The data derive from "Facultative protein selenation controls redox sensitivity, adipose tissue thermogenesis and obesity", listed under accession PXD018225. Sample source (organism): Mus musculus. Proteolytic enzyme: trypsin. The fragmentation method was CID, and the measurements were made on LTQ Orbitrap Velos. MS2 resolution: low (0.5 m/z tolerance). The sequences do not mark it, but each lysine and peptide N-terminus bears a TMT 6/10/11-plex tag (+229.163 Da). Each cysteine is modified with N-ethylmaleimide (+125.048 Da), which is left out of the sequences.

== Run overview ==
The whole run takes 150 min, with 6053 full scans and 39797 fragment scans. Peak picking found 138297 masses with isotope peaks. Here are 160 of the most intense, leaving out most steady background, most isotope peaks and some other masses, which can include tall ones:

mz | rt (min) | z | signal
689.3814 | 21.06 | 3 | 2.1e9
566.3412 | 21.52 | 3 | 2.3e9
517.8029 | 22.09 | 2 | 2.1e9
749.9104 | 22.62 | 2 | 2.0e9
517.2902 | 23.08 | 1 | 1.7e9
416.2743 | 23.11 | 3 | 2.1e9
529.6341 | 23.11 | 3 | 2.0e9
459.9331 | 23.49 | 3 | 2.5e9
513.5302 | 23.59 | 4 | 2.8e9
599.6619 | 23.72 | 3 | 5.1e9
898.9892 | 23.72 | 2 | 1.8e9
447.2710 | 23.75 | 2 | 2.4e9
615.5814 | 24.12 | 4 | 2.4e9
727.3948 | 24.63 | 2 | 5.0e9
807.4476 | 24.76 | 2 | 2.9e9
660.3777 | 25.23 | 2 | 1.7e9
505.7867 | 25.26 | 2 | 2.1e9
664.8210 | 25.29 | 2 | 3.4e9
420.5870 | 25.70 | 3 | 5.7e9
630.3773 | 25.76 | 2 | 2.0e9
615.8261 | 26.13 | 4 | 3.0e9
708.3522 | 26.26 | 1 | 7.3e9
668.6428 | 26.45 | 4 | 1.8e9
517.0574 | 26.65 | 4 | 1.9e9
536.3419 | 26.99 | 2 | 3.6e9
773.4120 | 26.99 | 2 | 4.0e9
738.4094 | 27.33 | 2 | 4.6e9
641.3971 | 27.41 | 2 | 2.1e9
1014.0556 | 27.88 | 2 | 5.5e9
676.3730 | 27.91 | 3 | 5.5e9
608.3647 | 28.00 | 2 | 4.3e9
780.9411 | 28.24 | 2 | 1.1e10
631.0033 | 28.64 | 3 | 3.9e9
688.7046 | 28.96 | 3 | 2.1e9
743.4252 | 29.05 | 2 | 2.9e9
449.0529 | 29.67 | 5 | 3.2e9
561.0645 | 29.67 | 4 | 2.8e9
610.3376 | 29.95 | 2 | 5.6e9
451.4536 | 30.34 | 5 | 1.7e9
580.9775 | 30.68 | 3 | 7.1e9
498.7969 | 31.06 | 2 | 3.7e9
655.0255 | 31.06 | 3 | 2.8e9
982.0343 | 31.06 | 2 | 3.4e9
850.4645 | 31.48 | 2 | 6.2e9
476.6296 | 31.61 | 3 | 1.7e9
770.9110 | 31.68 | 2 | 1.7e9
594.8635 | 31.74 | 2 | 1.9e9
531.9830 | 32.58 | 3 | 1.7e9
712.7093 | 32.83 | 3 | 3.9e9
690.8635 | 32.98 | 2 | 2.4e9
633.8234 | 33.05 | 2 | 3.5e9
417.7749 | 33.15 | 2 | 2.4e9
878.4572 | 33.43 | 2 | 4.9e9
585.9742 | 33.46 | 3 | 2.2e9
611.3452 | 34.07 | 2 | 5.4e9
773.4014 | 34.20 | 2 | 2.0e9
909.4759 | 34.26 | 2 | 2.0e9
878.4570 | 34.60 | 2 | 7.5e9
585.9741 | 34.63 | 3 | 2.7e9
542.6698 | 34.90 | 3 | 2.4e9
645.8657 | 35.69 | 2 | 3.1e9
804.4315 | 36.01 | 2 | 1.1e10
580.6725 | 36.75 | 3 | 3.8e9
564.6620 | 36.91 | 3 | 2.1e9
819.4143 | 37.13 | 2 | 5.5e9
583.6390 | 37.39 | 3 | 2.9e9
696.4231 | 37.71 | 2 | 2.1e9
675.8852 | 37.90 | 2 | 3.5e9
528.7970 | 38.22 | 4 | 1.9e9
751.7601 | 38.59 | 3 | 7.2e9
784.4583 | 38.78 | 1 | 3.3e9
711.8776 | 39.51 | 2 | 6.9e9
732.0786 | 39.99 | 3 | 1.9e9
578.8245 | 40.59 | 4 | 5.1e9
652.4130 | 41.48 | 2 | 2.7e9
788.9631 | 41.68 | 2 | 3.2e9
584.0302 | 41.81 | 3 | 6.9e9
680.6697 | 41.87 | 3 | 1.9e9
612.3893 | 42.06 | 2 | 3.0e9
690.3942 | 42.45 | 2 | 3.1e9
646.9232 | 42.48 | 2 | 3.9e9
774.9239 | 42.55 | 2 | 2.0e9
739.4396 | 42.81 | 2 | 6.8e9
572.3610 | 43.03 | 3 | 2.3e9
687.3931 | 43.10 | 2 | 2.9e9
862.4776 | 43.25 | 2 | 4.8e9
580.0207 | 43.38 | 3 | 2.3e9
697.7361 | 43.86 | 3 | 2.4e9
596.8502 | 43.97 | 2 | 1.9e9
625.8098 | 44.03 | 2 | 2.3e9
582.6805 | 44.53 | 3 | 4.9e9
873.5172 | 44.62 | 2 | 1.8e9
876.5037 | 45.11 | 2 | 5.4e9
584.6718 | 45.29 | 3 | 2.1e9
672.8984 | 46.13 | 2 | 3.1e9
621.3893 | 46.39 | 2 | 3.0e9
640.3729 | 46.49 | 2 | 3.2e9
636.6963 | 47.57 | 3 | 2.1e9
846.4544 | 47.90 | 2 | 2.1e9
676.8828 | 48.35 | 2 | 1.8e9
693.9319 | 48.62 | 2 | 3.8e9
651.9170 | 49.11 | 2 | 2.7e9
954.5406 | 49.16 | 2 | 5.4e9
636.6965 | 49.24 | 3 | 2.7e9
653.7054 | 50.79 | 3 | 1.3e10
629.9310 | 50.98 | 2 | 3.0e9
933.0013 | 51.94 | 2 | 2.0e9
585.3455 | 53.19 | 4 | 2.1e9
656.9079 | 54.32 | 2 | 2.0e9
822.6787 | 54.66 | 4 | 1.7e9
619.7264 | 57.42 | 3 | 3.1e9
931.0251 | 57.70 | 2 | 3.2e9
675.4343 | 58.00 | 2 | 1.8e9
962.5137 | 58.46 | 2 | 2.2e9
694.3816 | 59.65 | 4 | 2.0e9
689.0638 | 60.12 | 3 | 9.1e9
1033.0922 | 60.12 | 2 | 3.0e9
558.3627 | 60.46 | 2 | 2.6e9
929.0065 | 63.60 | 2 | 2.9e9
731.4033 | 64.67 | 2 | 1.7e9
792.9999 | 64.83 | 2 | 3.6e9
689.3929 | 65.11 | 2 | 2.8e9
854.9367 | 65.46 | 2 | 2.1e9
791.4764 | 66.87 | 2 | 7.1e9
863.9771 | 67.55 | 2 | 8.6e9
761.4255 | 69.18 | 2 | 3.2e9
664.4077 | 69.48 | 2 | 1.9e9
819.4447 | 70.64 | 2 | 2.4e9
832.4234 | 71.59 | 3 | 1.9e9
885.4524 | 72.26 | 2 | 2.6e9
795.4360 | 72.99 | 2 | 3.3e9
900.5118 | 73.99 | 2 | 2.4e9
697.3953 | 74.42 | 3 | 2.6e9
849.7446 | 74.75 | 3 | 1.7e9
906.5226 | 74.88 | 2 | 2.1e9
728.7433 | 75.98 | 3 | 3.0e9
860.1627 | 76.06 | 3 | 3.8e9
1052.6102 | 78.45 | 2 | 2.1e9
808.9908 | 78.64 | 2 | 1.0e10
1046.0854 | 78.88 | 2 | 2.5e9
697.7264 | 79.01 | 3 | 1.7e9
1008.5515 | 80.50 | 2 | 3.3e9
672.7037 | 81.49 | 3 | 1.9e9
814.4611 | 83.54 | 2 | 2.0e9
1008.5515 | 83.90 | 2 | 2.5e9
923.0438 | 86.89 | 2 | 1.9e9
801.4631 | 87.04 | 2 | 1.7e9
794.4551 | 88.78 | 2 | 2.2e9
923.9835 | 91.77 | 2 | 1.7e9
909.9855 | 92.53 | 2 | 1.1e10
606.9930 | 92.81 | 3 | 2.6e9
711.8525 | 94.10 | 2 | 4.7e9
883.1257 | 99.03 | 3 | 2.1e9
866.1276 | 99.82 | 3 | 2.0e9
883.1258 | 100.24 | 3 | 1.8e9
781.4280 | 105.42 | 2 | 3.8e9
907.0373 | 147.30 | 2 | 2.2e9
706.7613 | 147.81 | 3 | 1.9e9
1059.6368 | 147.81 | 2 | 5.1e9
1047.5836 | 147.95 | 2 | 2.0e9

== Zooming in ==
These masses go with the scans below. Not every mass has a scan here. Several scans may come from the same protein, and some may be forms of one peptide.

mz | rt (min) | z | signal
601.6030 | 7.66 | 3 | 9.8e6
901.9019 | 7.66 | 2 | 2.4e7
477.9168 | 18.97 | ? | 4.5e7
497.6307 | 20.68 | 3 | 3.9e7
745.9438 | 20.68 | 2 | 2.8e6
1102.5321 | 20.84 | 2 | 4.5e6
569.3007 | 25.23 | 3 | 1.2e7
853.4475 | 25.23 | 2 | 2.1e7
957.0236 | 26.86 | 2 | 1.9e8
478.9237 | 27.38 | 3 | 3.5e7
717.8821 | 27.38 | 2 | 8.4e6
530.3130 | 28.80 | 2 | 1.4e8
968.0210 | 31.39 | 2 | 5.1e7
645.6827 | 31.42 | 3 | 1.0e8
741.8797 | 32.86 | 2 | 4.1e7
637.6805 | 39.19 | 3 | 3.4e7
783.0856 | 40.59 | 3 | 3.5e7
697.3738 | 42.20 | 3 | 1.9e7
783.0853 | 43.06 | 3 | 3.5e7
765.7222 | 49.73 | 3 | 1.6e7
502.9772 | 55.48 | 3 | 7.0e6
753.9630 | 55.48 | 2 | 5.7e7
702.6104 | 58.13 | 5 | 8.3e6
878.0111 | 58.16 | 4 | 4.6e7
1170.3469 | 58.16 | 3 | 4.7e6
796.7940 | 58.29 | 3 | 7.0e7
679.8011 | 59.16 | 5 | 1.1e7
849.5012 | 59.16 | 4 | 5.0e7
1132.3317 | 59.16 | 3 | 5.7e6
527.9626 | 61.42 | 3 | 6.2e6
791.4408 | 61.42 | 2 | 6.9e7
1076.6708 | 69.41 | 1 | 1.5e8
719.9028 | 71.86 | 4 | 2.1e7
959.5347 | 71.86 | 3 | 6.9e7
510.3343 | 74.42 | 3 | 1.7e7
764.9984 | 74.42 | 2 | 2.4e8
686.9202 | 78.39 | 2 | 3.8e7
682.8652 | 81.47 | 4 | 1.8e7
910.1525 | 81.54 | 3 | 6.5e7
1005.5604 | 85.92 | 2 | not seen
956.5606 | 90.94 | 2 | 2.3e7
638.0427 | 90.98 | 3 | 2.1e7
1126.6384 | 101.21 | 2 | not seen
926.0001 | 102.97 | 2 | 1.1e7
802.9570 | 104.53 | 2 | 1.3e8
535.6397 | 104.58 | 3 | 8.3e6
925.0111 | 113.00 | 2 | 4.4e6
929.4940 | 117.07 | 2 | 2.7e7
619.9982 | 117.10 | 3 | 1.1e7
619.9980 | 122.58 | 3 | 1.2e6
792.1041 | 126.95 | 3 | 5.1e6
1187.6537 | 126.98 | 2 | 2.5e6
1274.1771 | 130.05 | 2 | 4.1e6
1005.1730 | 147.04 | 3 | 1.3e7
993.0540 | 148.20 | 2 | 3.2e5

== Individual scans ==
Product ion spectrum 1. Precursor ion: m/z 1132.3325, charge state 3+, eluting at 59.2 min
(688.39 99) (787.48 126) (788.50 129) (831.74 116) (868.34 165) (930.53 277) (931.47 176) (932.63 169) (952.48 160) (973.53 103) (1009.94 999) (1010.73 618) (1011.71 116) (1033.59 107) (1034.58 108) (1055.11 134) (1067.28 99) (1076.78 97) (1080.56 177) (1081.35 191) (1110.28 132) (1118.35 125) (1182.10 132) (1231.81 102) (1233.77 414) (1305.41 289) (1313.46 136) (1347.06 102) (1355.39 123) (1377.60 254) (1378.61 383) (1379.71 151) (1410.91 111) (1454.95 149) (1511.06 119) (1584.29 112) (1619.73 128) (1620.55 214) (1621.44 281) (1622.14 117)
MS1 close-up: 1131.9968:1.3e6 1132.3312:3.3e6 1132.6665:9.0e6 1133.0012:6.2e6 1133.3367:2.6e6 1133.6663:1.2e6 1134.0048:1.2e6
Ranked matches:
1) EESLVFVQTDKPIYKPEQTVK - 0.90
Source protein: Alpha-2-macroglobulin (A2M, Q7SIH1, Bos taurus), a common contaminant
Fragment ions: {"1009.94": "y11^2", "930.53": "y6", "1377.60": "b10", "931.47": "y6 iso1", "868.34": "b11^2", "1182.10": "y14^2", "788.50": "y14^3", "787.48": "b5", "1033.59": "b7", "973.53": "b13^2", "688.39": "b4", "1067.28": "y12^2"}

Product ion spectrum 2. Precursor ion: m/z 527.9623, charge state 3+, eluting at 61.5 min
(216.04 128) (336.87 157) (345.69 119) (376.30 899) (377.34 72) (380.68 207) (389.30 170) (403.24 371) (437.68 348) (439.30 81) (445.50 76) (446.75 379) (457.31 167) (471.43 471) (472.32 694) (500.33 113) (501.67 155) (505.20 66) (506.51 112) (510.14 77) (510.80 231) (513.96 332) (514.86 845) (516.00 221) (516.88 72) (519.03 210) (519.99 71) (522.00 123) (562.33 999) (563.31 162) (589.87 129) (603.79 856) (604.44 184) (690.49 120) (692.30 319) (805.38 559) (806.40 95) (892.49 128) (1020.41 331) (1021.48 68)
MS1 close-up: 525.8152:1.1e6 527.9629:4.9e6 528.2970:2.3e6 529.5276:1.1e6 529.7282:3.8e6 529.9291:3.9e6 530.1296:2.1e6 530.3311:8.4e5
Ranked matches:
1) FDAEISQWK - 0.99
Source protein: E3 SUMO-protein ligase RanBP2 (Ranbp2, Q9ERU9)
Fragment ions: {"562.33": "y2", "376.30": "y1", "603.79": "b8^2 or y8^2", "805.38": "b5", "446.75": "b6^2", "403.24": "b5^2", "437.68": "b6-H2O^2", "1020.41": "b7", "692.30": "b4", "380.68": "y4-NH3^2 or y4-H2O^2", "389.30": "y4^2", "892.49": "b6", "522.00": "p-H2O^3", "690.49": "y3", "345.69": "y3^2", "806.40": "b5 iso1", "510.14": "y6^2", "1021.48": "b7 iso1"}

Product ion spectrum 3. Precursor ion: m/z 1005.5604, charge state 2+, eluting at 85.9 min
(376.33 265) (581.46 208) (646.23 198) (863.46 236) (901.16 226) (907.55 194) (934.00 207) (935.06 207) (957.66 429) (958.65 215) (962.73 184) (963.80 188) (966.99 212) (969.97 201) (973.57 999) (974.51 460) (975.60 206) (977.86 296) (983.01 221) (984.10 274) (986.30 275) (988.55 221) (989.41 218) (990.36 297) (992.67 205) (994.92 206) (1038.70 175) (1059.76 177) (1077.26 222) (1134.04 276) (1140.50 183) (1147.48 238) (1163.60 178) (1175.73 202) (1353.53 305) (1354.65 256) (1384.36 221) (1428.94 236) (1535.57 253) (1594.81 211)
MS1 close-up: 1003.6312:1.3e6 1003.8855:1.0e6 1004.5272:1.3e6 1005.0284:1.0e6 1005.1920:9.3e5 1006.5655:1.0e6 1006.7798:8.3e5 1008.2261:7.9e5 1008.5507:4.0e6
Ranked matches:
1) ADGGNLNFEFQIVK - 0.90
Source protein: E3 SUMO-protein ligase RanBP2 (Ranbp2, Q9ERU9)
Fragment ions: {"376.33": "y1", "1535.57": "b12", "1147.48": "b9", "863.46": "y5", "1594.81": "y12", "992.67": "y6"}

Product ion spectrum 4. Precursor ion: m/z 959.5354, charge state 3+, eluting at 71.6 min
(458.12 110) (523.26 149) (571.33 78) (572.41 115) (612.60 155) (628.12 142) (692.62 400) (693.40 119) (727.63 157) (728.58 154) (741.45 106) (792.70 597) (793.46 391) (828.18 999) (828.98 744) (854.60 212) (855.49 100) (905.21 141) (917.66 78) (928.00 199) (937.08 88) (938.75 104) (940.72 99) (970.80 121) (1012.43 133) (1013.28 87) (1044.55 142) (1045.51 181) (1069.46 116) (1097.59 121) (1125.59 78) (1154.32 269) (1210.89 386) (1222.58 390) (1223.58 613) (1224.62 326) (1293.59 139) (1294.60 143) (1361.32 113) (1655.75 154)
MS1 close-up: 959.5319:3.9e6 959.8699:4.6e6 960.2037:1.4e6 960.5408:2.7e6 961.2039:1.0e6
Ranked matches:
1) EKEAQPLEAEAPGVDLGILPEGR - 0.99
Source protein: Protein Niban 1 (Niban1, Q3UW53)
Fragment ions: {"828.18": "b11^2", "792.70": "b10^2", "692.62": "b8^2", "1222.58": "y12", "854.60": "y8", "523.26": "b5^2", "1044.55": "b5", "628.12": "b7^2", "905.21": "b13^2", "1293.59": "y13", "1012.43": "b15^2", "1097.59": "b17^2", "458.12": "y4", "741.45": "y7", "855.49": "y8 iso1", "1125.59": "y11"}

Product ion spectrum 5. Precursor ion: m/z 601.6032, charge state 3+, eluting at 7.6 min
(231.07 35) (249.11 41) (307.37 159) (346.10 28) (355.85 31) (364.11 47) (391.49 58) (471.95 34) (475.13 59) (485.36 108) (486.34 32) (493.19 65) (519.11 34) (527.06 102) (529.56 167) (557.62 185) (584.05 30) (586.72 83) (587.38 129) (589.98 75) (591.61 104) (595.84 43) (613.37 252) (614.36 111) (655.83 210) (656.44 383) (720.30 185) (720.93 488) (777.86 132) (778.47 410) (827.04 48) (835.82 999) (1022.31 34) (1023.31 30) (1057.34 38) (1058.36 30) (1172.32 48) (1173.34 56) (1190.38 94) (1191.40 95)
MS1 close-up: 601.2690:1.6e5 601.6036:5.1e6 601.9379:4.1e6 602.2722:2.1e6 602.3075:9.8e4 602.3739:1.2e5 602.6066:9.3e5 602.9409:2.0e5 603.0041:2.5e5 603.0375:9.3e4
Ranked matches:
1) SPAQPADREEEDDD - 0.99
Source protein: Ubiquinol-cytochrome c reductase complex assembly factor 4 (Uqcc4, Q6RUT7)
Fragment ions: {"835.82": "b13^2", "613.37": "b4", "655.83": "b10^2", "720.30": "b11^2", "307.37": "b4^2", "777.86": "b12^2", "614.36": "b4 iso1", "485.36": "b3", "591.61": "b9^2", "527.06": "b8^2", "1190.38": "y10", "586.72": "y10-H2O^2", "493.19": "y4", "475.13": "y4-H2O", "364.11": "y3", "249.11": "y2", "231.07": "y2-H2O", "1022.31": "y8", "486.34": "b3 iso1", "346.10": "y3-H2O"}

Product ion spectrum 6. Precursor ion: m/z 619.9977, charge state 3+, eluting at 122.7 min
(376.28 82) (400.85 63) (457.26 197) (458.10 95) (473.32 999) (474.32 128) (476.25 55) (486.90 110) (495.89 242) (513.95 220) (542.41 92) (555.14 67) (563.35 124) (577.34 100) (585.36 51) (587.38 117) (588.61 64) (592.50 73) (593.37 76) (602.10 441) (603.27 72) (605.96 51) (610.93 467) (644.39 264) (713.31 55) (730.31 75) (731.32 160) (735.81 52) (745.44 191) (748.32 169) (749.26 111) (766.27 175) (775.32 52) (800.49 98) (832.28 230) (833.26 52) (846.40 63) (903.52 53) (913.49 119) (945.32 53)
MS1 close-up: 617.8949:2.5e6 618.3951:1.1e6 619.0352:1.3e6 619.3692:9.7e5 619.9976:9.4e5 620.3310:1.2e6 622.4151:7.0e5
Ranked matches:
1) ASILWLIGENCER - 0.90
Source protein: AP-3 complex subunit beta-1 (Ap3b1, Q9Z1T1)
Fragment ions: {"473.32": "y7^2 or a3", "832.28": "y6", "513.95": "b7^2", "457.26": "b6^2", "913.49": "b6", "800.49": "b5", "542.41": "b8^2", "945.32": "y7", "735.81": "y11^2", "833.26": "y6 iso1", "775.32": "y5"}

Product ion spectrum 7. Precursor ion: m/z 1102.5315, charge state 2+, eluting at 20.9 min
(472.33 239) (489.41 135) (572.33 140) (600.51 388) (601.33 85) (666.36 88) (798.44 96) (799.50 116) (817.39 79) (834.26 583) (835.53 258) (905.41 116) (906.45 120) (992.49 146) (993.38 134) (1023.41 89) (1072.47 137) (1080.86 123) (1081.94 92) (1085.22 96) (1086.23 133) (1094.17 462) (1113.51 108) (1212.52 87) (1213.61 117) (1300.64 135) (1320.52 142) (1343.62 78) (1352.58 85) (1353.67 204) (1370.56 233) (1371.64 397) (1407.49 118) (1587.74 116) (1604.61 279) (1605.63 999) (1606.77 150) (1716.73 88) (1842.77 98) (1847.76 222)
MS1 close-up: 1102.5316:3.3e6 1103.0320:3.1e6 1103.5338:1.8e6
Ranked matches:
1) QNQPTSCVSAPASSETSR - 0.90
Source protein: E3 SUMO-protein ligase RanBP2 (Ranbp2, Q9ERU9)
Fragment ions: {"834.26": "y8", "600.51": "b3", "1604.61": "y15", "472.33": "b2", "1370.56": "b10", "1353.67": "b10-NH3", "992.49": "y10", "572.33": "a3", "1587.74": "y15-NH3", "905.41": "y9", "1113.51": "b7", "798.44": "b5", "666.36": "y6", "1212.52": "b8", "1352.58": "b10-H2O", "601.33": "b3 iso1", "817.39": "y8-NH3"}

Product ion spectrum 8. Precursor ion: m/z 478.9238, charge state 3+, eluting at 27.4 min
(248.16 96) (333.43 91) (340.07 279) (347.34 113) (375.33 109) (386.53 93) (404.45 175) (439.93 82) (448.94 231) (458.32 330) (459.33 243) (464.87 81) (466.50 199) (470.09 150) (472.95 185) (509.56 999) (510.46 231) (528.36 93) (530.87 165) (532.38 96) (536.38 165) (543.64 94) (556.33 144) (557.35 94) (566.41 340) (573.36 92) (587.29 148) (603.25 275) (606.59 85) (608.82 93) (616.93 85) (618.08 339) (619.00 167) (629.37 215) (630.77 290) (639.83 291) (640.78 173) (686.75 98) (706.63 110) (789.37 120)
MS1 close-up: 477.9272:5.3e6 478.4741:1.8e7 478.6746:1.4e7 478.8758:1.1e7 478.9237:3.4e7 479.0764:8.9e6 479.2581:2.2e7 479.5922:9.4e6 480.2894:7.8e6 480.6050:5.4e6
Ranked matches:
1) RPYWCISR - 0.99
Source protein: Isoleucine--tRNA ligase, mitochondrial (Iars2, Q8BIJ6)
Fragment ions: {"630.77": "b7^2", "603.25": "y4", "629.37": "b3-NH3", "530.87": "b5^2", "587.29": "b6^2", "789.37": "y5", "375.33": "y3"}

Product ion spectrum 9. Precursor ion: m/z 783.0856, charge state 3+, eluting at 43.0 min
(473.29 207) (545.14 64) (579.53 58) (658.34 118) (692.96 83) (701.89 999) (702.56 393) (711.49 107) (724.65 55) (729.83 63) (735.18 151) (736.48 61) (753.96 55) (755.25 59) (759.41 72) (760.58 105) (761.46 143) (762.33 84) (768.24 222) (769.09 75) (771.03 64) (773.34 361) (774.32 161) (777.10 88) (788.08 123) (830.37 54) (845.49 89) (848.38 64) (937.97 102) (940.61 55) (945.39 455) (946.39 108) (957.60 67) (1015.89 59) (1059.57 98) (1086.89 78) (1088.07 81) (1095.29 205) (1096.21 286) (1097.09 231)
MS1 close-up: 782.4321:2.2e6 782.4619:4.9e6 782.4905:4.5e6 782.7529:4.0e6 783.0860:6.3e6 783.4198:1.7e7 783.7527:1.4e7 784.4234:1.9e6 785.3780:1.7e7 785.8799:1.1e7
Ranked matches:
1) SCIDGN[+0.9840]SGTSIQSLRPK - 0.98
Source protein: 1-acylglycerol-3-phosphate O-acyltransferase ABHD5 (Abhd5, Q9DBL9)
Fragment ions: {"701.89": "y11^2", "945.39": "b6", "773.34": "b4", "473.29": "y2", "774.32": "b4 iso1", "788.08": "y13^2", "658.34": "b3 or y10^2", "946.39": "b6 iso1", "937.97": "b15^2", "845.49": "y14^2", "777.10": "p-H2O^3", "692.96": "y11-H2O^2", "759.41": "y12^2", "957.60": "y6", "1015.89": "y16^2", "755.25": "b4-H2O", "579.53": "y8^2", "940.61": "y6-NH3", "830.37": "b5"}

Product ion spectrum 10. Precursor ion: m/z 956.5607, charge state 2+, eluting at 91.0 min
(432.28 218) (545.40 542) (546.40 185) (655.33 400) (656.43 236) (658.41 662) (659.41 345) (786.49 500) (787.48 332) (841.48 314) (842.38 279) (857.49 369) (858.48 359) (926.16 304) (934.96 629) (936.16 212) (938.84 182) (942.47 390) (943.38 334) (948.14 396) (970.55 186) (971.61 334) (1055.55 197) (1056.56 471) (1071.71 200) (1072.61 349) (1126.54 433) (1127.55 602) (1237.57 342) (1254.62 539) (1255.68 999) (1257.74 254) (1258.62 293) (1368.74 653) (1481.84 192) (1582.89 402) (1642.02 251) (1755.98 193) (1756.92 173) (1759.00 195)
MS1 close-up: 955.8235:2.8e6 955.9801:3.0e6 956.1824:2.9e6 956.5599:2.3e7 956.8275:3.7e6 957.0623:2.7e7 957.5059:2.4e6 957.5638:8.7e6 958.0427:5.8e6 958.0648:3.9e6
Ranked matches:
1) TTLIQALTGEAALQPR - 0.99
Source protein: Putative GTP-binding protein 6 (Gtpbp6, Q3U6U5)
Fragment ions: {"658.41": "b4", "545.40": "b3", "1254.62": "y12", "786.49": "b5", "1126.54": "y11", "655.33": "y6", "942.47": "y9", "857.49": "b6", "659.41": "b4 iso1", "841.48": "y8", "1257.74": "b10", "432.28": "b2", "1071.71": "b8", "1055.55": "y10", "970.55": "b7", "546.40": "b3 iso1"}

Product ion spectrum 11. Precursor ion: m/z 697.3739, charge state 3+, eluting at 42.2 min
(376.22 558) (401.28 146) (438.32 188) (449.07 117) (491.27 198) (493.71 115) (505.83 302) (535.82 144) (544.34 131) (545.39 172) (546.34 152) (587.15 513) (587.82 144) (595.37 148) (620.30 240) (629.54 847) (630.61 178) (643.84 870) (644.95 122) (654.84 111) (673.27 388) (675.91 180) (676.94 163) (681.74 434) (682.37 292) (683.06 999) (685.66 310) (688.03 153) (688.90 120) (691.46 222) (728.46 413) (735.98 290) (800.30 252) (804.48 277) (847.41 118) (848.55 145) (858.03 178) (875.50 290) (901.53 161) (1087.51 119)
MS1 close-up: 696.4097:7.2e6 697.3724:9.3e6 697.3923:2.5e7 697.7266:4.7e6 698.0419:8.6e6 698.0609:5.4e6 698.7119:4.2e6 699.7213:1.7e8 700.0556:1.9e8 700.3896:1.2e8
Ranked matches:
1) CSASGHLYILAEDK - 0.98
Source protein: Isoleucine--tRNA ligase, mitochondrial (Iars2, Q8BIJ6)
Fragment ions: {"643.84": "b9^2", "376.22": "y1", "587.15": "b8^2", "505.83": "b7^2", "735.98": "b11^2", "804.48": "y5", "800.30": "b12^2", "620.30": "y3", "491.27": "y2", "858.03": "b13^2", "545.39": "b2 or y13^3"}

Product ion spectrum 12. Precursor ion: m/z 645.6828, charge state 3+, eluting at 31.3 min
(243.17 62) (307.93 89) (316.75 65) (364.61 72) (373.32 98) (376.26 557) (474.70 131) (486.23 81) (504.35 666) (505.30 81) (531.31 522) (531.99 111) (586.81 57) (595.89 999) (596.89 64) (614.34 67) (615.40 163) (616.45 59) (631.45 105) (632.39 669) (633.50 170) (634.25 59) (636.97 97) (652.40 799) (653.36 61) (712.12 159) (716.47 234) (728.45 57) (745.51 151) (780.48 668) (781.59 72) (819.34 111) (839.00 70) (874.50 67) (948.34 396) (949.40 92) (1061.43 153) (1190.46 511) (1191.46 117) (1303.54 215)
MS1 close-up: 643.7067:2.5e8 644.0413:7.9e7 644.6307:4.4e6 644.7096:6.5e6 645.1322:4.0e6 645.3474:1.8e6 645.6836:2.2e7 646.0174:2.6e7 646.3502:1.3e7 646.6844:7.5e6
Ranked matches:
1) QQSDMELEIQQK - 0.99
Source protein: Isoleucine--tRNA ligase, mitochondrial (Iars2, Q8BIJ6)
Fragment ions: {"595.89": "b8^2", "652.40": "b9^2", "632.39": "y3", "780.48": "b11^2", "504.35": "y2", "376.26": "y1", "531.31": "b7^2", "1190.46": "b8", "948.34": "b6", "716.47": "b10^2 or y10-H2O^2", "1303.54": "b9", "633.50": "y3 iso1", "615.40": "y8-H2O^2 or y3-NH3", "1061.43": "b7", "745.51": "y4", "474.70": "b6^2", "1191.46": "b8 iso1", "819.34": "b5", "373.32": "y4^2", "949.40": "b6 iso1", "486.23": "b2", "505.30": "y2 iso1", "614.34": "y3-H2O", "874.50": "y5", "316.75": "y3^2", "586.81": "b8-H2O^2", "728.45": "y4-NH3"}

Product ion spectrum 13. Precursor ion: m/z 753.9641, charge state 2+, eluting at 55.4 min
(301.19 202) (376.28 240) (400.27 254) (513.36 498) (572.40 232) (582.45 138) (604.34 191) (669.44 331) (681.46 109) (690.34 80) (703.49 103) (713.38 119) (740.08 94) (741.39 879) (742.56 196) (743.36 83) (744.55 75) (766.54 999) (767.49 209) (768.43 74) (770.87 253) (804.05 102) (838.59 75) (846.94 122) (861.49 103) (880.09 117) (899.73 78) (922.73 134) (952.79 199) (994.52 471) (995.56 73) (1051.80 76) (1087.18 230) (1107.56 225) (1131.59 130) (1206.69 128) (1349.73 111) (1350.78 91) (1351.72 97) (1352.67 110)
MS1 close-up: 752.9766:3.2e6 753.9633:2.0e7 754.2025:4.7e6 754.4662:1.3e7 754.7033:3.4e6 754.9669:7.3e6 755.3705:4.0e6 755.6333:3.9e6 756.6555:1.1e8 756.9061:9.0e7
Ranked matches:
1) AVLCPPPVK - 0.99
Source protein: Ras-related C3 botulinum toxin substrate 1 (Rac1, P63001) (or a close relative)
Fragment ions: {"766.54": "y5", "741.39": "b4", "513.36": "b3", "994.52": "y6", "669.44": "y4", "400.27": "b2", "376.28": "y1", "572.40": "y3", "1107.56": "y7", "767.49": "y5 iso1", "301.19": "b1", "742.56": "b4 iso1", "604.34": "y8^2", "1131.59": "b8", "1206.69": "y8", "713.38": "a4", "838.59": "b5", "995.56": "y6 iso1"}

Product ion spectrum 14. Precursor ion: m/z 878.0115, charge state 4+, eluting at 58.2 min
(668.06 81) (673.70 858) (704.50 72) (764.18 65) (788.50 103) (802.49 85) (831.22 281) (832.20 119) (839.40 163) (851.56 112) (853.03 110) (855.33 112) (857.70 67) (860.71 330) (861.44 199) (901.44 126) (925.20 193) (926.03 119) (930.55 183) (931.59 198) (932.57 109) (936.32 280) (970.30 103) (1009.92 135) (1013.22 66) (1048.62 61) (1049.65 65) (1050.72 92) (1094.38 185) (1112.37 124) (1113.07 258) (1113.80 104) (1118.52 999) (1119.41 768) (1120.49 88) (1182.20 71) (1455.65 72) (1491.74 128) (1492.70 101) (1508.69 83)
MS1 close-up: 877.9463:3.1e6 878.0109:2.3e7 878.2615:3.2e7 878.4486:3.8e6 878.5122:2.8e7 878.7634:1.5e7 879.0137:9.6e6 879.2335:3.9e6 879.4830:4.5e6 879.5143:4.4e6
Against scan 1, this peptide measures about 114.04 Da heavier. The peaks in common include scan 1's y6, y11^2 and y14^3. Moved by the same mass, divided by the ion's charge: scan 1's b4 to 802.49 (b5 here), b5 to 901.44 (b6 here), b10 to 1491.74 (b11 here), b11^2 to 925.20 (b12^2 here).
Ranked matches:
1) NEESLVFVQTDKPIYKPEQTVK - 0.90
Source protein: Alpha-2-macroglobulin (A2M, Q7SIH1, Bos taurus), a common contaminant
Fragment ions: {"673.70": "y11^3", "860.71": "b16^3", "831.22": "y10^2", "925.20": "b12^2", "930.55": "y6", "1009.92": "y11^2", "1491.74": "b11", "901.44": "b6", "788.50": "y14^3", "970.30": "y19^3", "1492.70": "b11 iso1", "802.49": "b5", "704.50": "y4", "1013.22": "y20^3", "1048.62": "b7"}

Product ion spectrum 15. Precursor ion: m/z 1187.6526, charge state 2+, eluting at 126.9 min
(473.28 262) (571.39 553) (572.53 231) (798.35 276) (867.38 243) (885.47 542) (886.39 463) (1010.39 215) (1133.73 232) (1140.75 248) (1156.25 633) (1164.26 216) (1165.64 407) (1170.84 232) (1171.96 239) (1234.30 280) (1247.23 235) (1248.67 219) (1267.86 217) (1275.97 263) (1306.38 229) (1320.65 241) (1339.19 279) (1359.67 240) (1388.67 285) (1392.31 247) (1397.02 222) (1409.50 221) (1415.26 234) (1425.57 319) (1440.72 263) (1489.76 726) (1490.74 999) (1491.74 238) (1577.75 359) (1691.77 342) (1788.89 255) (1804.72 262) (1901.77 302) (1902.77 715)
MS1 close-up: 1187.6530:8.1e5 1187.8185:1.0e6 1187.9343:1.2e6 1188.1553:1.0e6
Ranked matches:
1) IIDINSPGPCYFLNPK - 0.90
Source protein: Protein CIMAP1C (CIMAP1C, Q810P2)
Fragment ions: {"1489.76": "y10", "571.39": "b3", "885.47": "b6", "1901.77": "b14", "798.35": "b5", "473.28": "y2", "867.38": "b6-H2O", "572.53": "b3 iso1", "1010.39": "y6"}

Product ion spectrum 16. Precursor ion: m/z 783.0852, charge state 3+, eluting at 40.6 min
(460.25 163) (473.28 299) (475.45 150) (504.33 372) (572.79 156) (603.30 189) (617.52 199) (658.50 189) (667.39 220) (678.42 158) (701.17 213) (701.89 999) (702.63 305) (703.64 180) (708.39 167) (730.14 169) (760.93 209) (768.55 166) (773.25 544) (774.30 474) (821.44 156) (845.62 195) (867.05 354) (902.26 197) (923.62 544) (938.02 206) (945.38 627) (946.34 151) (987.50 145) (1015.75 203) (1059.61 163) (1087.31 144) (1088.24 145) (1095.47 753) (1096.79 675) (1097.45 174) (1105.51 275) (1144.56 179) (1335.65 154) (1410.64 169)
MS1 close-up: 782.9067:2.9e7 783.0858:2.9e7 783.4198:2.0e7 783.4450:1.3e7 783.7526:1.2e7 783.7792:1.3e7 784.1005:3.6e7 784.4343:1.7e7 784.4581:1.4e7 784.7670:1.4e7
The same precursor as scan 9, but 2 min earlier. Recurring here: scan 9's b4, b6, b15^2, y2, y11^2 and y14^2.
Ranked matches:
1) SCIDGN[+0.9840]SGTSIQSLRPK - 0.65
Source protein: 1-acylglycerol-3-phosphate O-acyltransferase ABHD5 (Abhd5, Q9DBL9), if the peptide is right
Fragment ions: {"701.89": "y11^2", "945.38": "b6", "773.25": "b4", "473.28": "y2", "938.02": "b15^2", "902.26": "y15^2", "845.62": "y14^2", "658.50": "y10^2 or b3", "946.34": "b6 iso1"}

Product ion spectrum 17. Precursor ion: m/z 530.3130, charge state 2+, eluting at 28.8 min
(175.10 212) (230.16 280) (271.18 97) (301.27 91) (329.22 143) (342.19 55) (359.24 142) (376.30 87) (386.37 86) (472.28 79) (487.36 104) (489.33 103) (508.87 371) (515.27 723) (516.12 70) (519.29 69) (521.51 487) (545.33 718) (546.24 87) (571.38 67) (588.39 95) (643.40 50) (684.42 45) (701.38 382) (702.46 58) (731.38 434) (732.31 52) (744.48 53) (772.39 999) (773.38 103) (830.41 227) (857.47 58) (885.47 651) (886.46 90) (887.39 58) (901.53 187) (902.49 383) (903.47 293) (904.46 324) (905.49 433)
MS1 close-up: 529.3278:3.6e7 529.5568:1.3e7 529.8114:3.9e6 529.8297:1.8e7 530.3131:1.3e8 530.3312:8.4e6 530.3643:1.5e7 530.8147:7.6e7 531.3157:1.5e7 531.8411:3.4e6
Ranked matches:
1) VGEWAIR - 0.99
Source protein: Phospholipid-transporting ATPase ABCA1 (Abca1, P41233)
Fragment ions: {"772.39": "b5", "515.27": "b3", "545.33": "y4", "885.47": "b6", "521.51": "p-H2O^2", "731.38": "y6", "701.38": "b4", "175.10": "y1", "329.22": "b1", "359.24": "y3", "487.36": "a3", "773.38": "b5 iso1", "271.18": "y2-NH3", "301.27": "a1", "886.46": "b6 iso1", "546.24": "y4 iso1", "386.37": "b2", "516.12": "b3 iso1", "702.46": "b4 iso1", "857.47": "a6", "342.19": "y3-NH3", "744.48": "a5", "732.31": "y6 iso1", "684.42": "b4-NH3"}

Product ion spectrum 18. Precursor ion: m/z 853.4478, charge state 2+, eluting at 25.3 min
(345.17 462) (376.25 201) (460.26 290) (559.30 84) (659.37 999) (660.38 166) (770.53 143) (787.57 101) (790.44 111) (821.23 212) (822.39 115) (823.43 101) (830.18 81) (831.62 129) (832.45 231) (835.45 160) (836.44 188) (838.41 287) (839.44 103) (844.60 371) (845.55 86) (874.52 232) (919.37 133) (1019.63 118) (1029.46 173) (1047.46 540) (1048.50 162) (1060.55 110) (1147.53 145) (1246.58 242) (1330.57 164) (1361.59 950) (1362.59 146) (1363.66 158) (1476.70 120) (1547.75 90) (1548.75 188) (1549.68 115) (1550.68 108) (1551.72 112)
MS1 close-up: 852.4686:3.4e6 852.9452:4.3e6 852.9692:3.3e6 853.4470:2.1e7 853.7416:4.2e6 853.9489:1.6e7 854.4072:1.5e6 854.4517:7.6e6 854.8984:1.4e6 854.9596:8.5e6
Ranked matches:
1) N[+0.9840]DVSWSQPGEK - 0.99
Source protein: Phosphatidylinositol-binding clathrin assembly protein (Picalm, Q7M6Y3)
Fragment ions: {"659.37": "y4", "1361.59": "y10", "1047.46": "b7", "345.17": "b1", "844.60": "p-H2O^2", "460.26": "b2", "1246.58": "y9", "874.52": "y6", "832.45": "b5", "376.25": "y1", "1029.46": "b7-H2O", "660.38": "y4 iso1", "1330.57": "b10", "1048.50": "b7 iso1", "1362.59": "y10 iso1", "1147.53": "y8", "919.37": "b6", "1060.55": "y7", "787.57": "y5", "559.30": "b3"}

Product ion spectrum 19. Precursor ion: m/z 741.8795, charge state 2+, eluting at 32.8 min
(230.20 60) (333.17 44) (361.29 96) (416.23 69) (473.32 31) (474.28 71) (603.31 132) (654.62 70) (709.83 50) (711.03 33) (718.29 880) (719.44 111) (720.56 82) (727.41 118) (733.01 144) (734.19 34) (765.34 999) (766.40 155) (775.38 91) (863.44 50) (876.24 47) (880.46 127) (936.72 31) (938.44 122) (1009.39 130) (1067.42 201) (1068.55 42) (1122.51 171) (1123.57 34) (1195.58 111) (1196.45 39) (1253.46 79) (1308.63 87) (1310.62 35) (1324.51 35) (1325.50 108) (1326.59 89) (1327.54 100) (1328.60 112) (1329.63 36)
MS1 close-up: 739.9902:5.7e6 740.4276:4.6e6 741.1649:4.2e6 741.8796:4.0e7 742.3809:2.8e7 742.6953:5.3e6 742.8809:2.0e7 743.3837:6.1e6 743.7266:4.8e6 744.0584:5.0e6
Ranked matches:
1) MLEDGYEQLR - 0.99
Source protein: Ubiquitin-protein ligase E3B (Ube3b, Q9ES34)
Fragment ions: {"765.34": "y6", "718.29": "b4", "1067.42": "b7", "1122.51": "y9", "766.40": "y6 iso1", "733.01": "p-H2O^2", "603.31": "b3", "1009.39": "y8", "880.46": "y7", "938.44": "b6", "1195.58": "b8", "719.44": "b4 iso1", "361.29": "b1", "775.38": "b5", "1308.63": "b9", "474.28": "b2", "416.23": "y3", "863.44": "y7-NH3", "333.17": "a1", "1068.55": "b7 iso1", "1196.45": "b8 iso1", "1123.57": "y9 iso1"}

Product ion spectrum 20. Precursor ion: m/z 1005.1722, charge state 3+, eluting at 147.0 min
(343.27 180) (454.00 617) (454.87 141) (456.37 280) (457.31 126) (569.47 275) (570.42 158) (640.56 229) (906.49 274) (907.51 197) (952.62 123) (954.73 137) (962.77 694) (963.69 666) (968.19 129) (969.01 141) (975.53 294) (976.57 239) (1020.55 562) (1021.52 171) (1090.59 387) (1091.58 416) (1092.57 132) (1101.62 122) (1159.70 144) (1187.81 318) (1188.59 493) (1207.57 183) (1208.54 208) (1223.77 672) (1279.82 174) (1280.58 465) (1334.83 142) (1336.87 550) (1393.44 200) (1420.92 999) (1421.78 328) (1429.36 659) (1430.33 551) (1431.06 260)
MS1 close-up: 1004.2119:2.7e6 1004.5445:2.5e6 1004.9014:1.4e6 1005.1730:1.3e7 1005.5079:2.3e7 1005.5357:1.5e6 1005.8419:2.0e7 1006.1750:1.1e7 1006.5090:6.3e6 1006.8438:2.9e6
Ranked matches:
1) LLLAGYDDFNCNIWDAMKGDR - 0.90
Source protein: Guanine nucleotide-binding protein G(I)/G(S)/G(T) subunit beta-2 (Gnb2, P62880)
Fragment ions: {"962.77": "y13^2", "454.00": "y6^2", "1090.59": "b8", "1187.81": "y17^2", "975.53": "b7", "456.37": "b2", "569.47": "b3", "906.49": "y6", "640.56": "b4", "907.51": "y6 iso1", "1207.57": "y8", "343.27": "b1", "1279.82": "y19^2", "1021.52": "y7"}

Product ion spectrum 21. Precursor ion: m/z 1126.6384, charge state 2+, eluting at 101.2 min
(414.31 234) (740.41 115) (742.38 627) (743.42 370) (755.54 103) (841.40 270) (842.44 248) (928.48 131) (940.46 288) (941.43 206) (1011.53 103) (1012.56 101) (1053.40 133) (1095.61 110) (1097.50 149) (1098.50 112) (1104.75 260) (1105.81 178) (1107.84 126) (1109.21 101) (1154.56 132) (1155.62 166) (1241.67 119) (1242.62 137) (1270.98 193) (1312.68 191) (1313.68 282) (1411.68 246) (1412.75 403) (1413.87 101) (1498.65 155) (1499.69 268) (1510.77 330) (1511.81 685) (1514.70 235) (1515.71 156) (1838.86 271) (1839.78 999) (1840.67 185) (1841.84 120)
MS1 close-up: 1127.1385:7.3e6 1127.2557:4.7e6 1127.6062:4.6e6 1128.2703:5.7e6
Ranked matches:
1) ALPGWSVASTLVVPSAAPGSR - 0.99
Source protein: Putative GTP-binding protein 6 (Gtpbp6, Q3U6U5)
Fragment ions: {"742.38": "y8", "743.42": "y8 iso1", "1510.77": "b13", "940.46": "y10 or b7", "1838.86": "y19", "841.40": "y9 or b6", "1411.68": "y15", "414.31": "b2", "1312.68": "y14 or b11", "1498.65": "y16", "1053.40": "y11", "1154.56": "y12", "1241.67": "y13", "1098.50": "b9", "1011.53": "b8"}

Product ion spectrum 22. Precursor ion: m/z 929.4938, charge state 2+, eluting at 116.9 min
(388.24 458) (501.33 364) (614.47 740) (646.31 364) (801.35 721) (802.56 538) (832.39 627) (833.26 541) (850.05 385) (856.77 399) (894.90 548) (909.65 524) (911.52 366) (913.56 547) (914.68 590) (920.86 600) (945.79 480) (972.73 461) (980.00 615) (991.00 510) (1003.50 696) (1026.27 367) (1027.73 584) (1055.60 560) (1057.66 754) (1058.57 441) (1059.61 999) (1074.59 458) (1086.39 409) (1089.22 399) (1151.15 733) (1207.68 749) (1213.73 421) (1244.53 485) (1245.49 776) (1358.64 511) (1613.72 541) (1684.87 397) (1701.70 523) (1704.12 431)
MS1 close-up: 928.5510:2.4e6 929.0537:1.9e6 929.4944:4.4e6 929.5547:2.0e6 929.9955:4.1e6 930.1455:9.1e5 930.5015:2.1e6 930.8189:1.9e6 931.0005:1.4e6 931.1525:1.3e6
Ranked matches:
1) ASILWLIGENCER - 0.99
Source protein: AP-3 complex subunit beta-1 (Ap3b1, Q9Z1T1)
Fragment ions: {"614.47": "b4", "832.39": "y6", "920.86": "p-H2O^2", "913.56": "b6", "1244.53": "y9", "388.24": "b2", "1058.57": "y8", "501.33": "b3", "646.31": "y4"}

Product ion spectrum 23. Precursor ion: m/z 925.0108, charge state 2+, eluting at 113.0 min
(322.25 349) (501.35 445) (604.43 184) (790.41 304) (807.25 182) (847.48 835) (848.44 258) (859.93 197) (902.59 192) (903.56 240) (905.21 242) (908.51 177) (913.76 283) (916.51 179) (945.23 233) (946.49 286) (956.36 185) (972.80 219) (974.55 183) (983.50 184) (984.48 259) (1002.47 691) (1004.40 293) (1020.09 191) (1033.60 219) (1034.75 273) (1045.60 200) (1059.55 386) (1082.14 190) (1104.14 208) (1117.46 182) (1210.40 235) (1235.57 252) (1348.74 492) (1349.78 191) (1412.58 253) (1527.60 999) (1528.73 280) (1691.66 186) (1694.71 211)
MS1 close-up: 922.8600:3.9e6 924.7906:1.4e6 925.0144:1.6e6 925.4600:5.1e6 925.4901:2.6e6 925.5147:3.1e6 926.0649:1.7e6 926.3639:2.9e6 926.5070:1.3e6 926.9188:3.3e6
Ranked matches:
1) VGDIGGFAIWCK - 0.99
Source protein: Multivesicular body subunit 12A (Mvb12a, Q78HU3)
Fragment ions: {"847.48": "a7", "1348.74": "y9", "501.35": "b3", "1059.55": "b9", "790.41": "y3", "946.49": "b8", "1235.57": "y8", "903.56": "y4", "1349.78": "y9 iso1", "604.43": "y2", "974.55": "y5"}

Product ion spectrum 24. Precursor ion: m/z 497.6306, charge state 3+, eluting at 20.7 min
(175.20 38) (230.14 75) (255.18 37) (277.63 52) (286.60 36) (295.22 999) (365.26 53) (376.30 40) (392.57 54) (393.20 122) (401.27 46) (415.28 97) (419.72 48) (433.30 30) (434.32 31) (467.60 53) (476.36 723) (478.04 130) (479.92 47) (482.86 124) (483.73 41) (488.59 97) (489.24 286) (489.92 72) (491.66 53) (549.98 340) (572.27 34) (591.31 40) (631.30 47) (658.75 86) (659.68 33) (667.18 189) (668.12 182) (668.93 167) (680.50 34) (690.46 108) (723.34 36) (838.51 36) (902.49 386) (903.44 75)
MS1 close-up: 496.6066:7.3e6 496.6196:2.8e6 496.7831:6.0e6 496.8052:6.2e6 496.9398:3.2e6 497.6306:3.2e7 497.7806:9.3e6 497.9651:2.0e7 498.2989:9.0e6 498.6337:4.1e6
Ranked matches:
1) YPTVPDGKR - 0.95
Source protein: Procollagen-lysine,2-oxoglutarate 5-dioxygenase 1 (Plod1, Q9R0E2)
Fragment ions: {"902.49": "b6", "549.98": "y8^2", "393.20": "b1", "690.46": "b4", "658.75": "b8^2", "903.44": "b6 iso1", "365.26": "a1", "401.27": "y5^2", "591.31": "b3", "175.20": "y1", "572.27": "y3-NH3"}

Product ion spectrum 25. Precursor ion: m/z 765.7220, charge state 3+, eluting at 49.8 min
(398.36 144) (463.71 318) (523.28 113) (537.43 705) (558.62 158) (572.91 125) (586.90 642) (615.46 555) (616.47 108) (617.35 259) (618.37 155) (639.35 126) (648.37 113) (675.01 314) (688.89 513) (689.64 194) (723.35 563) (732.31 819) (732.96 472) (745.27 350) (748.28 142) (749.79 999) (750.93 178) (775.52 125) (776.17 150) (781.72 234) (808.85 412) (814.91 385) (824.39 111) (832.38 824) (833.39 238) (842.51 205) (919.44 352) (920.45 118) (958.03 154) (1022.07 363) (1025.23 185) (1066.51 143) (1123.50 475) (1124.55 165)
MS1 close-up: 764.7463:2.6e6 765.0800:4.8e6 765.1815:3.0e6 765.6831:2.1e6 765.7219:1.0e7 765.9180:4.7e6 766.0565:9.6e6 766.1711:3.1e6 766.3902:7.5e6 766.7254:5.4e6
Ranked matches:
1) TPTHEMFVGFSPSPVAQPH - 0.99
Source protein: Phosphatidylinositol-binding clathrin assembly protein (Picalm, Q7M6Y3)
Fragment ions: {"832.38": "y8", "732.31": "b11^2", "537.43": "b7^2", "586.90": "b8^2", "615.46": "b9^2", "688.89": "b10^2", "1123.50": "y11", "1022.07": "b17^2", "919.44": "y9", "463.71": "b6^2", "833.39": "y8 iso1", "1124.55": "y11 iso1", "958.03": "b16^2", "398.36": "b5^2", "1066.51": "y10", "920.45": "y9 iso1", "648.37": "y6", "824.39": "b13^2"}

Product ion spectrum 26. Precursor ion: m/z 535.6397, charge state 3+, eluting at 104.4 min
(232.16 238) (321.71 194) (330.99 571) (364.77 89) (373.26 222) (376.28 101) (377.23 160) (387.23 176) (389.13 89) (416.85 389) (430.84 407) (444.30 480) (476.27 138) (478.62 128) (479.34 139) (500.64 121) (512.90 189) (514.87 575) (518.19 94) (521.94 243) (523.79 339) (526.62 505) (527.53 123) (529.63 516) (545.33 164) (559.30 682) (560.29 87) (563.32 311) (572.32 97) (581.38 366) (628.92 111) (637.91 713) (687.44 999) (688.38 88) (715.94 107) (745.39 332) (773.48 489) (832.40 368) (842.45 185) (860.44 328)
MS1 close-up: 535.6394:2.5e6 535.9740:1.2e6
Ranked matches:
1) FVSPLSWDLVGR - 0.99
Source protein: Phospholipid-transporting ATPase ABCA1 (Abca1, P41233)
Fragment ions: {"687.44": "b10^2", "637.91": "b9^2", "559.30": "y5", "514.87": "b7-H2O^2", "529.63": "p-H2O^3", "773.48": "b5", "444.30": "y4", "430.84": "b6^2", "416.85": "y7^2", "832.40": "y7", "581.38": "b8^2", "523.79": "b7^2", "745.39": "y6", "860.44": "b6", "563.32": "b3", "521.94": "y9^2", "232.16": "y2", "373.26": "y6^2", "512.90": "y9-H2O^2", "842.45": "b6-H2O", "387.23": "b5^2", "545.33": "b3-H2O", "377.23": "b1", "476.27": "b2", "628.92": "b9-H2O^2", "715.94": "b11^2", "572.32": "b8-H2O^2", "560.29": "y5 iso1"}

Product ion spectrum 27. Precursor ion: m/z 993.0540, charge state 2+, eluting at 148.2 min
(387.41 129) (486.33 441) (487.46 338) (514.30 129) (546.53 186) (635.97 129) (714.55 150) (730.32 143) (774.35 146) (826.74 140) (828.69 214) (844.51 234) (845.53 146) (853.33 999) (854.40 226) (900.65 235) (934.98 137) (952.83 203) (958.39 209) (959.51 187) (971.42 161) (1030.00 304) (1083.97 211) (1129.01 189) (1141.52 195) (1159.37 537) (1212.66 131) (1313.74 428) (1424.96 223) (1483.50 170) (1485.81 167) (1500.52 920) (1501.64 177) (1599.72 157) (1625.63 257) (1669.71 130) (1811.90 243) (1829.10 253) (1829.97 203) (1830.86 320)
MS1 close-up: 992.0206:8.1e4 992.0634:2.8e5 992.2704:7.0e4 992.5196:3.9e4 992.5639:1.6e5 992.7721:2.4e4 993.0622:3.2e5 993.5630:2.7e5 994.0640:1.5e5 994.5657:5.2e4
Ranked matches:
1) SCQTALAEILDVLVR - 0.98
Source protein: Isoleucine--tRNA ligase, mitochondrial (Iars2, Q8BIJ6)
Fragment ions: {"486.33": "y4", "958.39": "b6", "1141.52": "b8-NH3", "714.55": "y6", "774.35": "b4", "387.41": "y3", "514.30": "y9^2"}

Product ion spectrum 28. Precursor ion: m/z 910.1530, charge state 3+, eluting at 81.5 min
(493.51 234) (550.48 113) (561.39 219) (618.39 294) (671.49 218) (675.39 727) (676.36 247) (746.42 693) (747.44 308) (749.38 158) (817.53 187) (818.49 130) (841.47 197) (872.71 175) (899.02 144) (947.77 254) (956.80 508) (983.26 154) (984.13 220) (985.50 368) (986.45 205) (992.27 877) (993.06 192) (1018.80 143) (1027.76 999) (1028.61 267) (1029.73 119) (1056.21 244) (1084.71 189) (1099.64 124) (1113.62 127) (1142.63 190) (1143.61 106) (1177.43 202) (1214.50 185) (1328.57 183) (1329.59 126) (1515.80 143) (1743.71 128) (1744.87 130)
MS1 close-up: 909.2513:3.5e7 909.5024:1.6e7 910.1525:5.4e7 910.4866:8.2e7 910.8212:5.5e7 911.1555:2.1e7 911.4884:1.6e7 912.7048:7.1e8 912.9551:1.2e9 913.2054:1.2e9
Ranked matches:
1) IQSLGLGEDWSVDGGPAAAGGGQK - 0.99
Source protein: Procollagen-lysine,2-oxoglutarate 5-dioxygenase 1 (Plod1, Q9R0E2)
Fragment ions: {"1027.76": "b19^2 or b8", "992.27": "b18^2", "675.39": "y5", "746.42": "y6", "956.80": "b17^2", "985.50": "y9", "747.44": "y6 iso1", "618.39": "y4", "947.77": "b17-H2O^2", "676.36": "y5 iso1", "1056.21": "b20^2", "493.51": "y9^2", "561.39": "y3", "671.49": "b4", "986.45": "y9 iso1", "1177.43": "b23^2", "841.47": "b6", "1142.63": "b9", "1084.71": "b21^2", "817.53": "y7", "1214.50": "y12", "1328.57": "b10", "872.71": "b15^2", "983.26": "b18-H2O^2", "1018.80": "b19-H2O^2", "1744.87": "b15 iso1", "1743.71": "b15", "1329.59": "b10 iso1", "1099.64": "y11", "550.48": "y11^2", "1143.61": "b9 iso1"}

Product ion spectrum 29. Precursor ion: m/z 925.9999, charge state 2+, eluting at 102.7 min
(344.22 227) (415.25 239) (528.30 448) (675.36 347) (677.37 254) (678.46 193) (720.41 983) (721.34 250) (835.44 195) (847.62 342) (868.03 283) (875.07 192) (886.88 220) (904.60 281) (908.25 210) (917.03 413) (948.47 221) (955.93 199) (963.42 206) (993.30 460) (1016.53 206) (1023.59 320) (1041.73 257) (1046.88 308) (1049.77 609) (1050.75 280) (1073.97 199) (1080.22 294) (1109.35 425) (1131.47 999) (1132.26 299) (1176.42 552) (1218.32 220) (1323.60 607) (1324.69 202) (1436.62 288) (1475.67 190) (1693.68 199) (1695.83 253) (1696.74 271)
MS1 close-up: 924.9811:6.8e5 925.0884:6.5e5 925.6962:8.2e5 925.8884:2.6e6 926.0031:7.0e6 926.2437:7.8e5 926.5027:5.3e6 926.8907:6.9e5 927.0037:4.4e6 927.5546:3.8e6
Ranked matches:
1) NALFCLDSAWK - 0.99
Source protein: Alpha-2-macroglobulin (A2M, Q7SIH1, Bos taurus), a common contaminant
Fragment ions: {"1131.47": "b7", "720.41": "y4", "1323.60": "y8", "1176.42": "y7", "528.30": "b3", "917.03": "p-H2O^2", "675.36": "b4", "1436.62": "y9", "721.34": "y4 iso1", "415.25": "b2", "344.22": "b1", "948.47": "y6", "1016.53": "b6", "1324.69": "y8 iso1", "835.44": "y5", "1475.67": "b10"}

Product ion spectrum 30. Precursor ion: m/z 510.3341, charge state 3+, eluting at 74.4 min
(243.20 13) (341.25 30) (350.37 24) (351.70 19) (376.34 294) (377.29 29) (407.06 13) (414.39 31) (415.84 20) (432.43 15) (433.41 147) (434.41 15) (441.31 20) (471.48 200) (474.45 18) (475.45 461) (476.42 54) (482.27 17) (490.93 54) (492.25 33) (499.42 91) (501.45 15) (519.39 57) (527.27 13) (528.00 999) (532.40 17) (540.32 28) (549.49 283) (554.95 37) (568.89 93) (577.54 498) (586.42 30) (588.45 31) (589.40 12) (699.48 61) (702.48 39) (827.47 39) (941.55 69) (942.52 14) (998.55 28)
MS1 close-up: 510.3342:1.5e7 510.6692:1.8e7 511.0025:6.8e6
Ranked matches:
1) LGVSIQNLVK - 0.99
Source protein: Phospholipid-transporting ATPase ABCA1 (Abca1, P41233)
Fragment ions: {"528.00": "b8^2", "577.54": "b9^2", "475.45": "y2", "376.34": "y1", "471.48": "b7^2", "499.42": "b3", "941.55": "b7", "699.48": "b5", "476.42": "y2 iso1", "827.47": "b6", "702.48": "y4", "588.45": "y3", "414.39": "b6^2", "341.25": "b5-H2O^2", "586.42": "b4", "377.29": "y1 iso1", "350.37": "b5^2", "942.52": "b7 iso1", "589.40": "y3 iso1"}

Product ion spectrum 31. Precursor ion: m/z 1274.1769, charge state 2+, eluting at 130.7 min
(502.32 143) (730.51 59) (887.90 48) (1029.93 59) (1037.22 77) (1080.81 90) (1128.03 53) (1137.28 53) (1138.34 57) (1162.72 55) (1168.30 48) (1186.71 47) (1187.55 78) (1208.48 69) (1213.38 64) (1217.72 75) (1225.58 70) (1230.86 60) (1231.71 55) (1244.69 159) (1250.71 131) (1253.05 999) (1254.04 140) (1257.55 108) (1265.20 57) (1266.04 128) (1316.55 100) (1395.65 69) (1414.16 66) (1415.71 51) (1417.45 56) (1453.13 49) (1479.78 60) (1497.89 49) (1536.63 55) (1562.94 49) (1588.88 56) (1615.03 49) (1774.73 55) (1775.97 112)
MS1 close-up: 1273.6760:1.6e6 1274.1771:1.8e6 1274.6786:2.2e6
Ranked matches: unidentified

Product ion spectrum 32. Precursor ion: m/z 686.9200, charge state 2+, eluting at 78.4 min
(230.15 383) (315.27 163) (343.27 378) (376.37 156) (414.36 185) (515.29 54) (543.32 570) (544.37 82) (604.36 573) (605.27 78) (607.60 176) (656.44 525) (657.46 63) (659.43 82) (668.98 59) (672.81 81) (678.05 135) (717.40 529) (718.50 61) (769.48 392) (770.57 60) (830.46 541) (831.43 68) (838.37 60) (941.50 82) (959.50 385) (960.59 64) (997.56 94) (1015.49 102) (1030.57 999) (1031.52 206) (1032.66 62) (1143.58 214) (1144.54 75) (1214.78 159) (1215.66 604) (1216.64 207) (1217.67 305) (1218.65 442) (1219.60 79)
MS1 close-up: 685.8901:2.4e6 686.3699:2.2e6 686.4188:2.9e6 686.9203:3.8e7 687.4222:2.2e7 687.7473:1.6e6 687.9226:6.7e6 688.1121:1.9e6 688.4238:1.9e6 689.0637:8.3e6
Ranked matches:
1) IAELLCK - 0.99
Source protein: E3 SUMO-protein ligase RanBP2 (Ranbp2, Q9ERU9)
Fragment ions: {"1030.57": "y6", "604.36": "y2", "543.32": "b3", "830.46": "y4", "717.40": "y3", "656.44": "b4", "769.48": "b5", "959.50": "y5", "343.27": "b1", "1031.52": "y6 iso1", "414.36": "b2", "315.27": "a1", "376.37": "y1", "678.05": "p-H2O^2", "997.56": "b6", "544.37": "b3 iso1", "941.50": "y5-H2O", "605.27": "y2 iso1", "831.43": "y4 iso1", "960.59": "y5 iso1", "657.46": "b4 iso1", "718.50": "y3 iso1", "770.57": "b5 iso1", "515.29": "a3"}

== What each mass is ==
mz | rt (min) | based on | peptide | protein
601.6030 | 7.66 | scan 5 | SPAQPADREEEDDD | Uqcc4
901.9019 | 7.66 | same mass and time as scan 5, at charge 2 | SPAQPADREEEDDD | Uqcc4
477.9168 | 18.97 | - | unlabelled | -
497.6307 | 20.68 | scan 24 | YPTVPDGKR | Plod1
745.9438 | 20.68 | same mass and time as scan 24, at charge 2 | YPTVPDGKR | Plod1
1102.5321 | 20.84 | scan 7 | QNQPTSCVSAPASSETSR | Ranbp2
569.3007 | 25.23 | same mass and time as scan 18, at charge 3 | N[+0.9840]DVSWSQPGEK | Picalm
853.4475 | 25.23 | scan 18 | N[+0.9840]DVSWSQPGEK | Picalm
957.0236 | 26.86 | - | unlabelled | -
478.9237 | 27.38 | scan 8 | RPYWCISR | Iars2
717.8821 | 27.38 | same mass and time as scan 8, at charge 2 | RPYWCISR | Iars2
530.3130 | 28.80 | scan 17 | VGEWAIR | Abca1
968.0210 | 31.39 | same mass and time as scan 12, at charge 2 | QQSDMELEIQQK | Iars2
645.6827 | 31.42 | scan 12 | QQSDMELEIQQK | Iars2
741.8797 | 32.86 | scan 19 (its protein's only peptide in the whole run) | MLEDGYEQLR | Ube3b (rests on one peptide)
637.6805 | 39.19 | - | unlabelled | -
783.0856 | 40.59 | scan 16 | SCIDGN[+0.9840]SGTSIQSLRPK (uncertain) | Abhd5, if the peptide is right
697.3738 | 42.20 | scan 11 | CSASGHLYILAEDK | Iars2
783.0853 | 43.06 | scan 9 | SCIDGN[+0.9840]SGTSIQSLRPK | Abhd5
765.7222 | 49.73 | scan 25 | TPTHEMFVGFSPSPVAQPH | Picalm
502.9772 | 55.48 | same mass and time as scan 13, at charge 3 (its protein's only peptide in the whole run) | AVLCPPPVK | Rac1 (or a close relative) (rests on one peptide)
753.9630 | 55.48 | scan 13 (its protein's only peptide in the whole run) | AVLCPPPVK | Rac1 (or a close relative) (rests on one peptide)
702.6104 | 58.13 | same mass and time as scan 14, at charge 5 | NEESLVFVQTDKPIYKPEQTVK | A2M of Bos taurus, a contaminant
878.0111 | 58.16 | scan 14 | NEESLVFVQTDKPIYKPEQTVK | A2M of Bos taurus, a contaminant
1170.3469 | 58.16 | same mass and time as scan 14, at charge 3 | NEESLVFVQTDKPIYKPEQTVK | A2M of Bos taurus, a contaminant
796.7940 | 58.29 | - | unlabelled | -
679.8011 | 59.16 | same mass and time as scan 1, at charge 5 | EESLVFVQTDKPIYKPEQTVK | A2M of Bos taurus, a contaminant
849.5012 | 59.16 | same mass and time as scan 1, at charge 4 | EESLVFVQTDKPIYKPEQTVK | A2M of Bos taurus, a contaminant
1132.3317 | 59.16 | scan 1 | EESLVFVQTDKPIYKPEQTVK | A2M of Bos taurus, a contaminant
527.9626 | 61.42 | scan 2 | FDAEISQWK | Ranbp2
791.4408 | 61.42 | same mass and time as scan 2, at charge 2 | FDAEISQWK | Ranbp2
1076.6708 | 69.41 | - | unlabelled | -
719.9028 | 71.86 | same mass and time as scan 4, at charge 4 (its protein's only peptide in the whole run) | EKEAQPLEAEAPGVDLGILPEGR | Niban1 (rests on one peptide)
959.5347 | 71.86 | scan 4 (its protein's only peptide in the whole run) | EKEAQPLEAEAPGVDLGILPEGR | Niban1 (rests on one peptide)
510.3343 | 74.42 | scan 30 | LGVSIQNLVK | Abca1
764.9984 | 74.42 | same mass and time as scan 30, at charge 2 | LGVSIQNLVK | Abca1
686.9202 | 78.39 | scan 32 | IAELLCK | Ranbp2
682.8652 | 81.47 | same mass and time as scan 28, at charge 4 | IQSLGLGEDWSVDGGPAAAGGGQK | Plod1
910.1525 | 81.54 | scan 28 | IQSLGLGEDWSVDGGPAAAGGGQK | Plod1
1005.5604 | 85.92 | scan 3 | ADGGNLNFEFQIVK | Ranbp2
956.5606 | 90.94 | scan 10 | TTLIQALTGEAALQPR | Gtpbp6
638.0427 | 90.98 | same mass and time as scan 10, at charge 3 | TTLIQALTGEAALQPR | Gtpbp6
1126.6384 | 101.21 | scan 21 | ALPGWSVASTLVVPSAAPGSR | Gtpbp6
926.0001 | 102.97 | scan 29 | NALFCLDSAWK | A2M of Bos taurus, a contaminant
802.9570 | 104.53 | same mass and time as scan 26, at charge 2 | FVSPLSWDLVGR | Abca1
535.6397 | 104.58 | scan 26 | FVSPLSWDLVGR | Abca1
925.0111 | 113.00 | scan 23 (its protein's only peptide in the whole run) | VGDIGGFAIWCK | Mvb12a (rests on one peptide)
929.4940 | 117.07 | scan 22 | ASILWLIGENCER | Ap3b1
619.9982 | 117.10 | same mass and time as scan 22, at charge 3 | ASILWLIGENCER | Ap3b1
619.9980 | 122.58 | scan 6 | ASILWLIGENCER | Ap3b1
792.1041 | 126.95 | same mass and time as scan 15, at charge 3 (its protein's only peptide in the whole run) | IIDINSPGPCYFLNPK | CIMAP1C (rests on one peptide)
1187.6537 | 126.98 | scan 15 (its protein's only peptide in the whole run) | IIDINSPGPCYFLNPK | CIMAP1C (rests on one peptide)
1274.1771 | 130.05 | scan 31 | unlabelled | -
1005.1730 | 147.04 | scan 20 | LLLAGYDDFNCNIWDAMKGDR | Gnb2
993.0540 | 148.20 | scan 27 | SCQTALAEILDVLVR | Iars2

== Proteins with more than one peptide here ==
- Scans 1, 14 and 29: 3 peptides of Alpha-2-macroglobulin (A2M, Q7SIH1, Bos taurus), a common contaminant. These scans cover residues 124-145 and 1160-1170 of its 1510 residues.
- Scans 2, 3, 7 and 32: 4 peptides of E3 SUMO-protein ligase RanBP2 (Ranbp2, Q9ERU9). These scans cover residues 100-106, 1331-1344, 1587-1604 and 1882-1890 of its 3053 residues.
- Scans 8, 11, 12 and 27: 4 peptides of Isoleucine--tRNA ligase, mitochondrial (Iars2, Q8BIJ6). These scans cover residues 79-90, 323-336, 517-524 and 818-832 of its 1012 residues.
- Scans 10 and 21: 2 peptides of Putative GTP-binding protein 6 (Gtpbp6, Q3U6U5). These scans cover residues 119-139 and 298-313 of its 514 residues.
- Scans 17, 26 and 30: 3 peptides of Phospholipid-transporting ATPase ABCA1 (Abca1, P41233). These scans cover residues 897-906, 1840-1851 and 2024-2030 of its 2261 residues.
- Scans 18 and 25: 2 peptides of Phosphatidylinositol-binding clathrin assembly protein (Picalm, Q7M6Y3). These scans cover residues 462-480 and 560-570 of its 660 residues.
- Scans 24 and 28: 2 peptides of Procollagen-lysine,2-oxoglutarate 5-dioxygenase 1 (Plod1, Q9R0E2). These scans cover residues 55-78 and 143-151 of its 728 residues.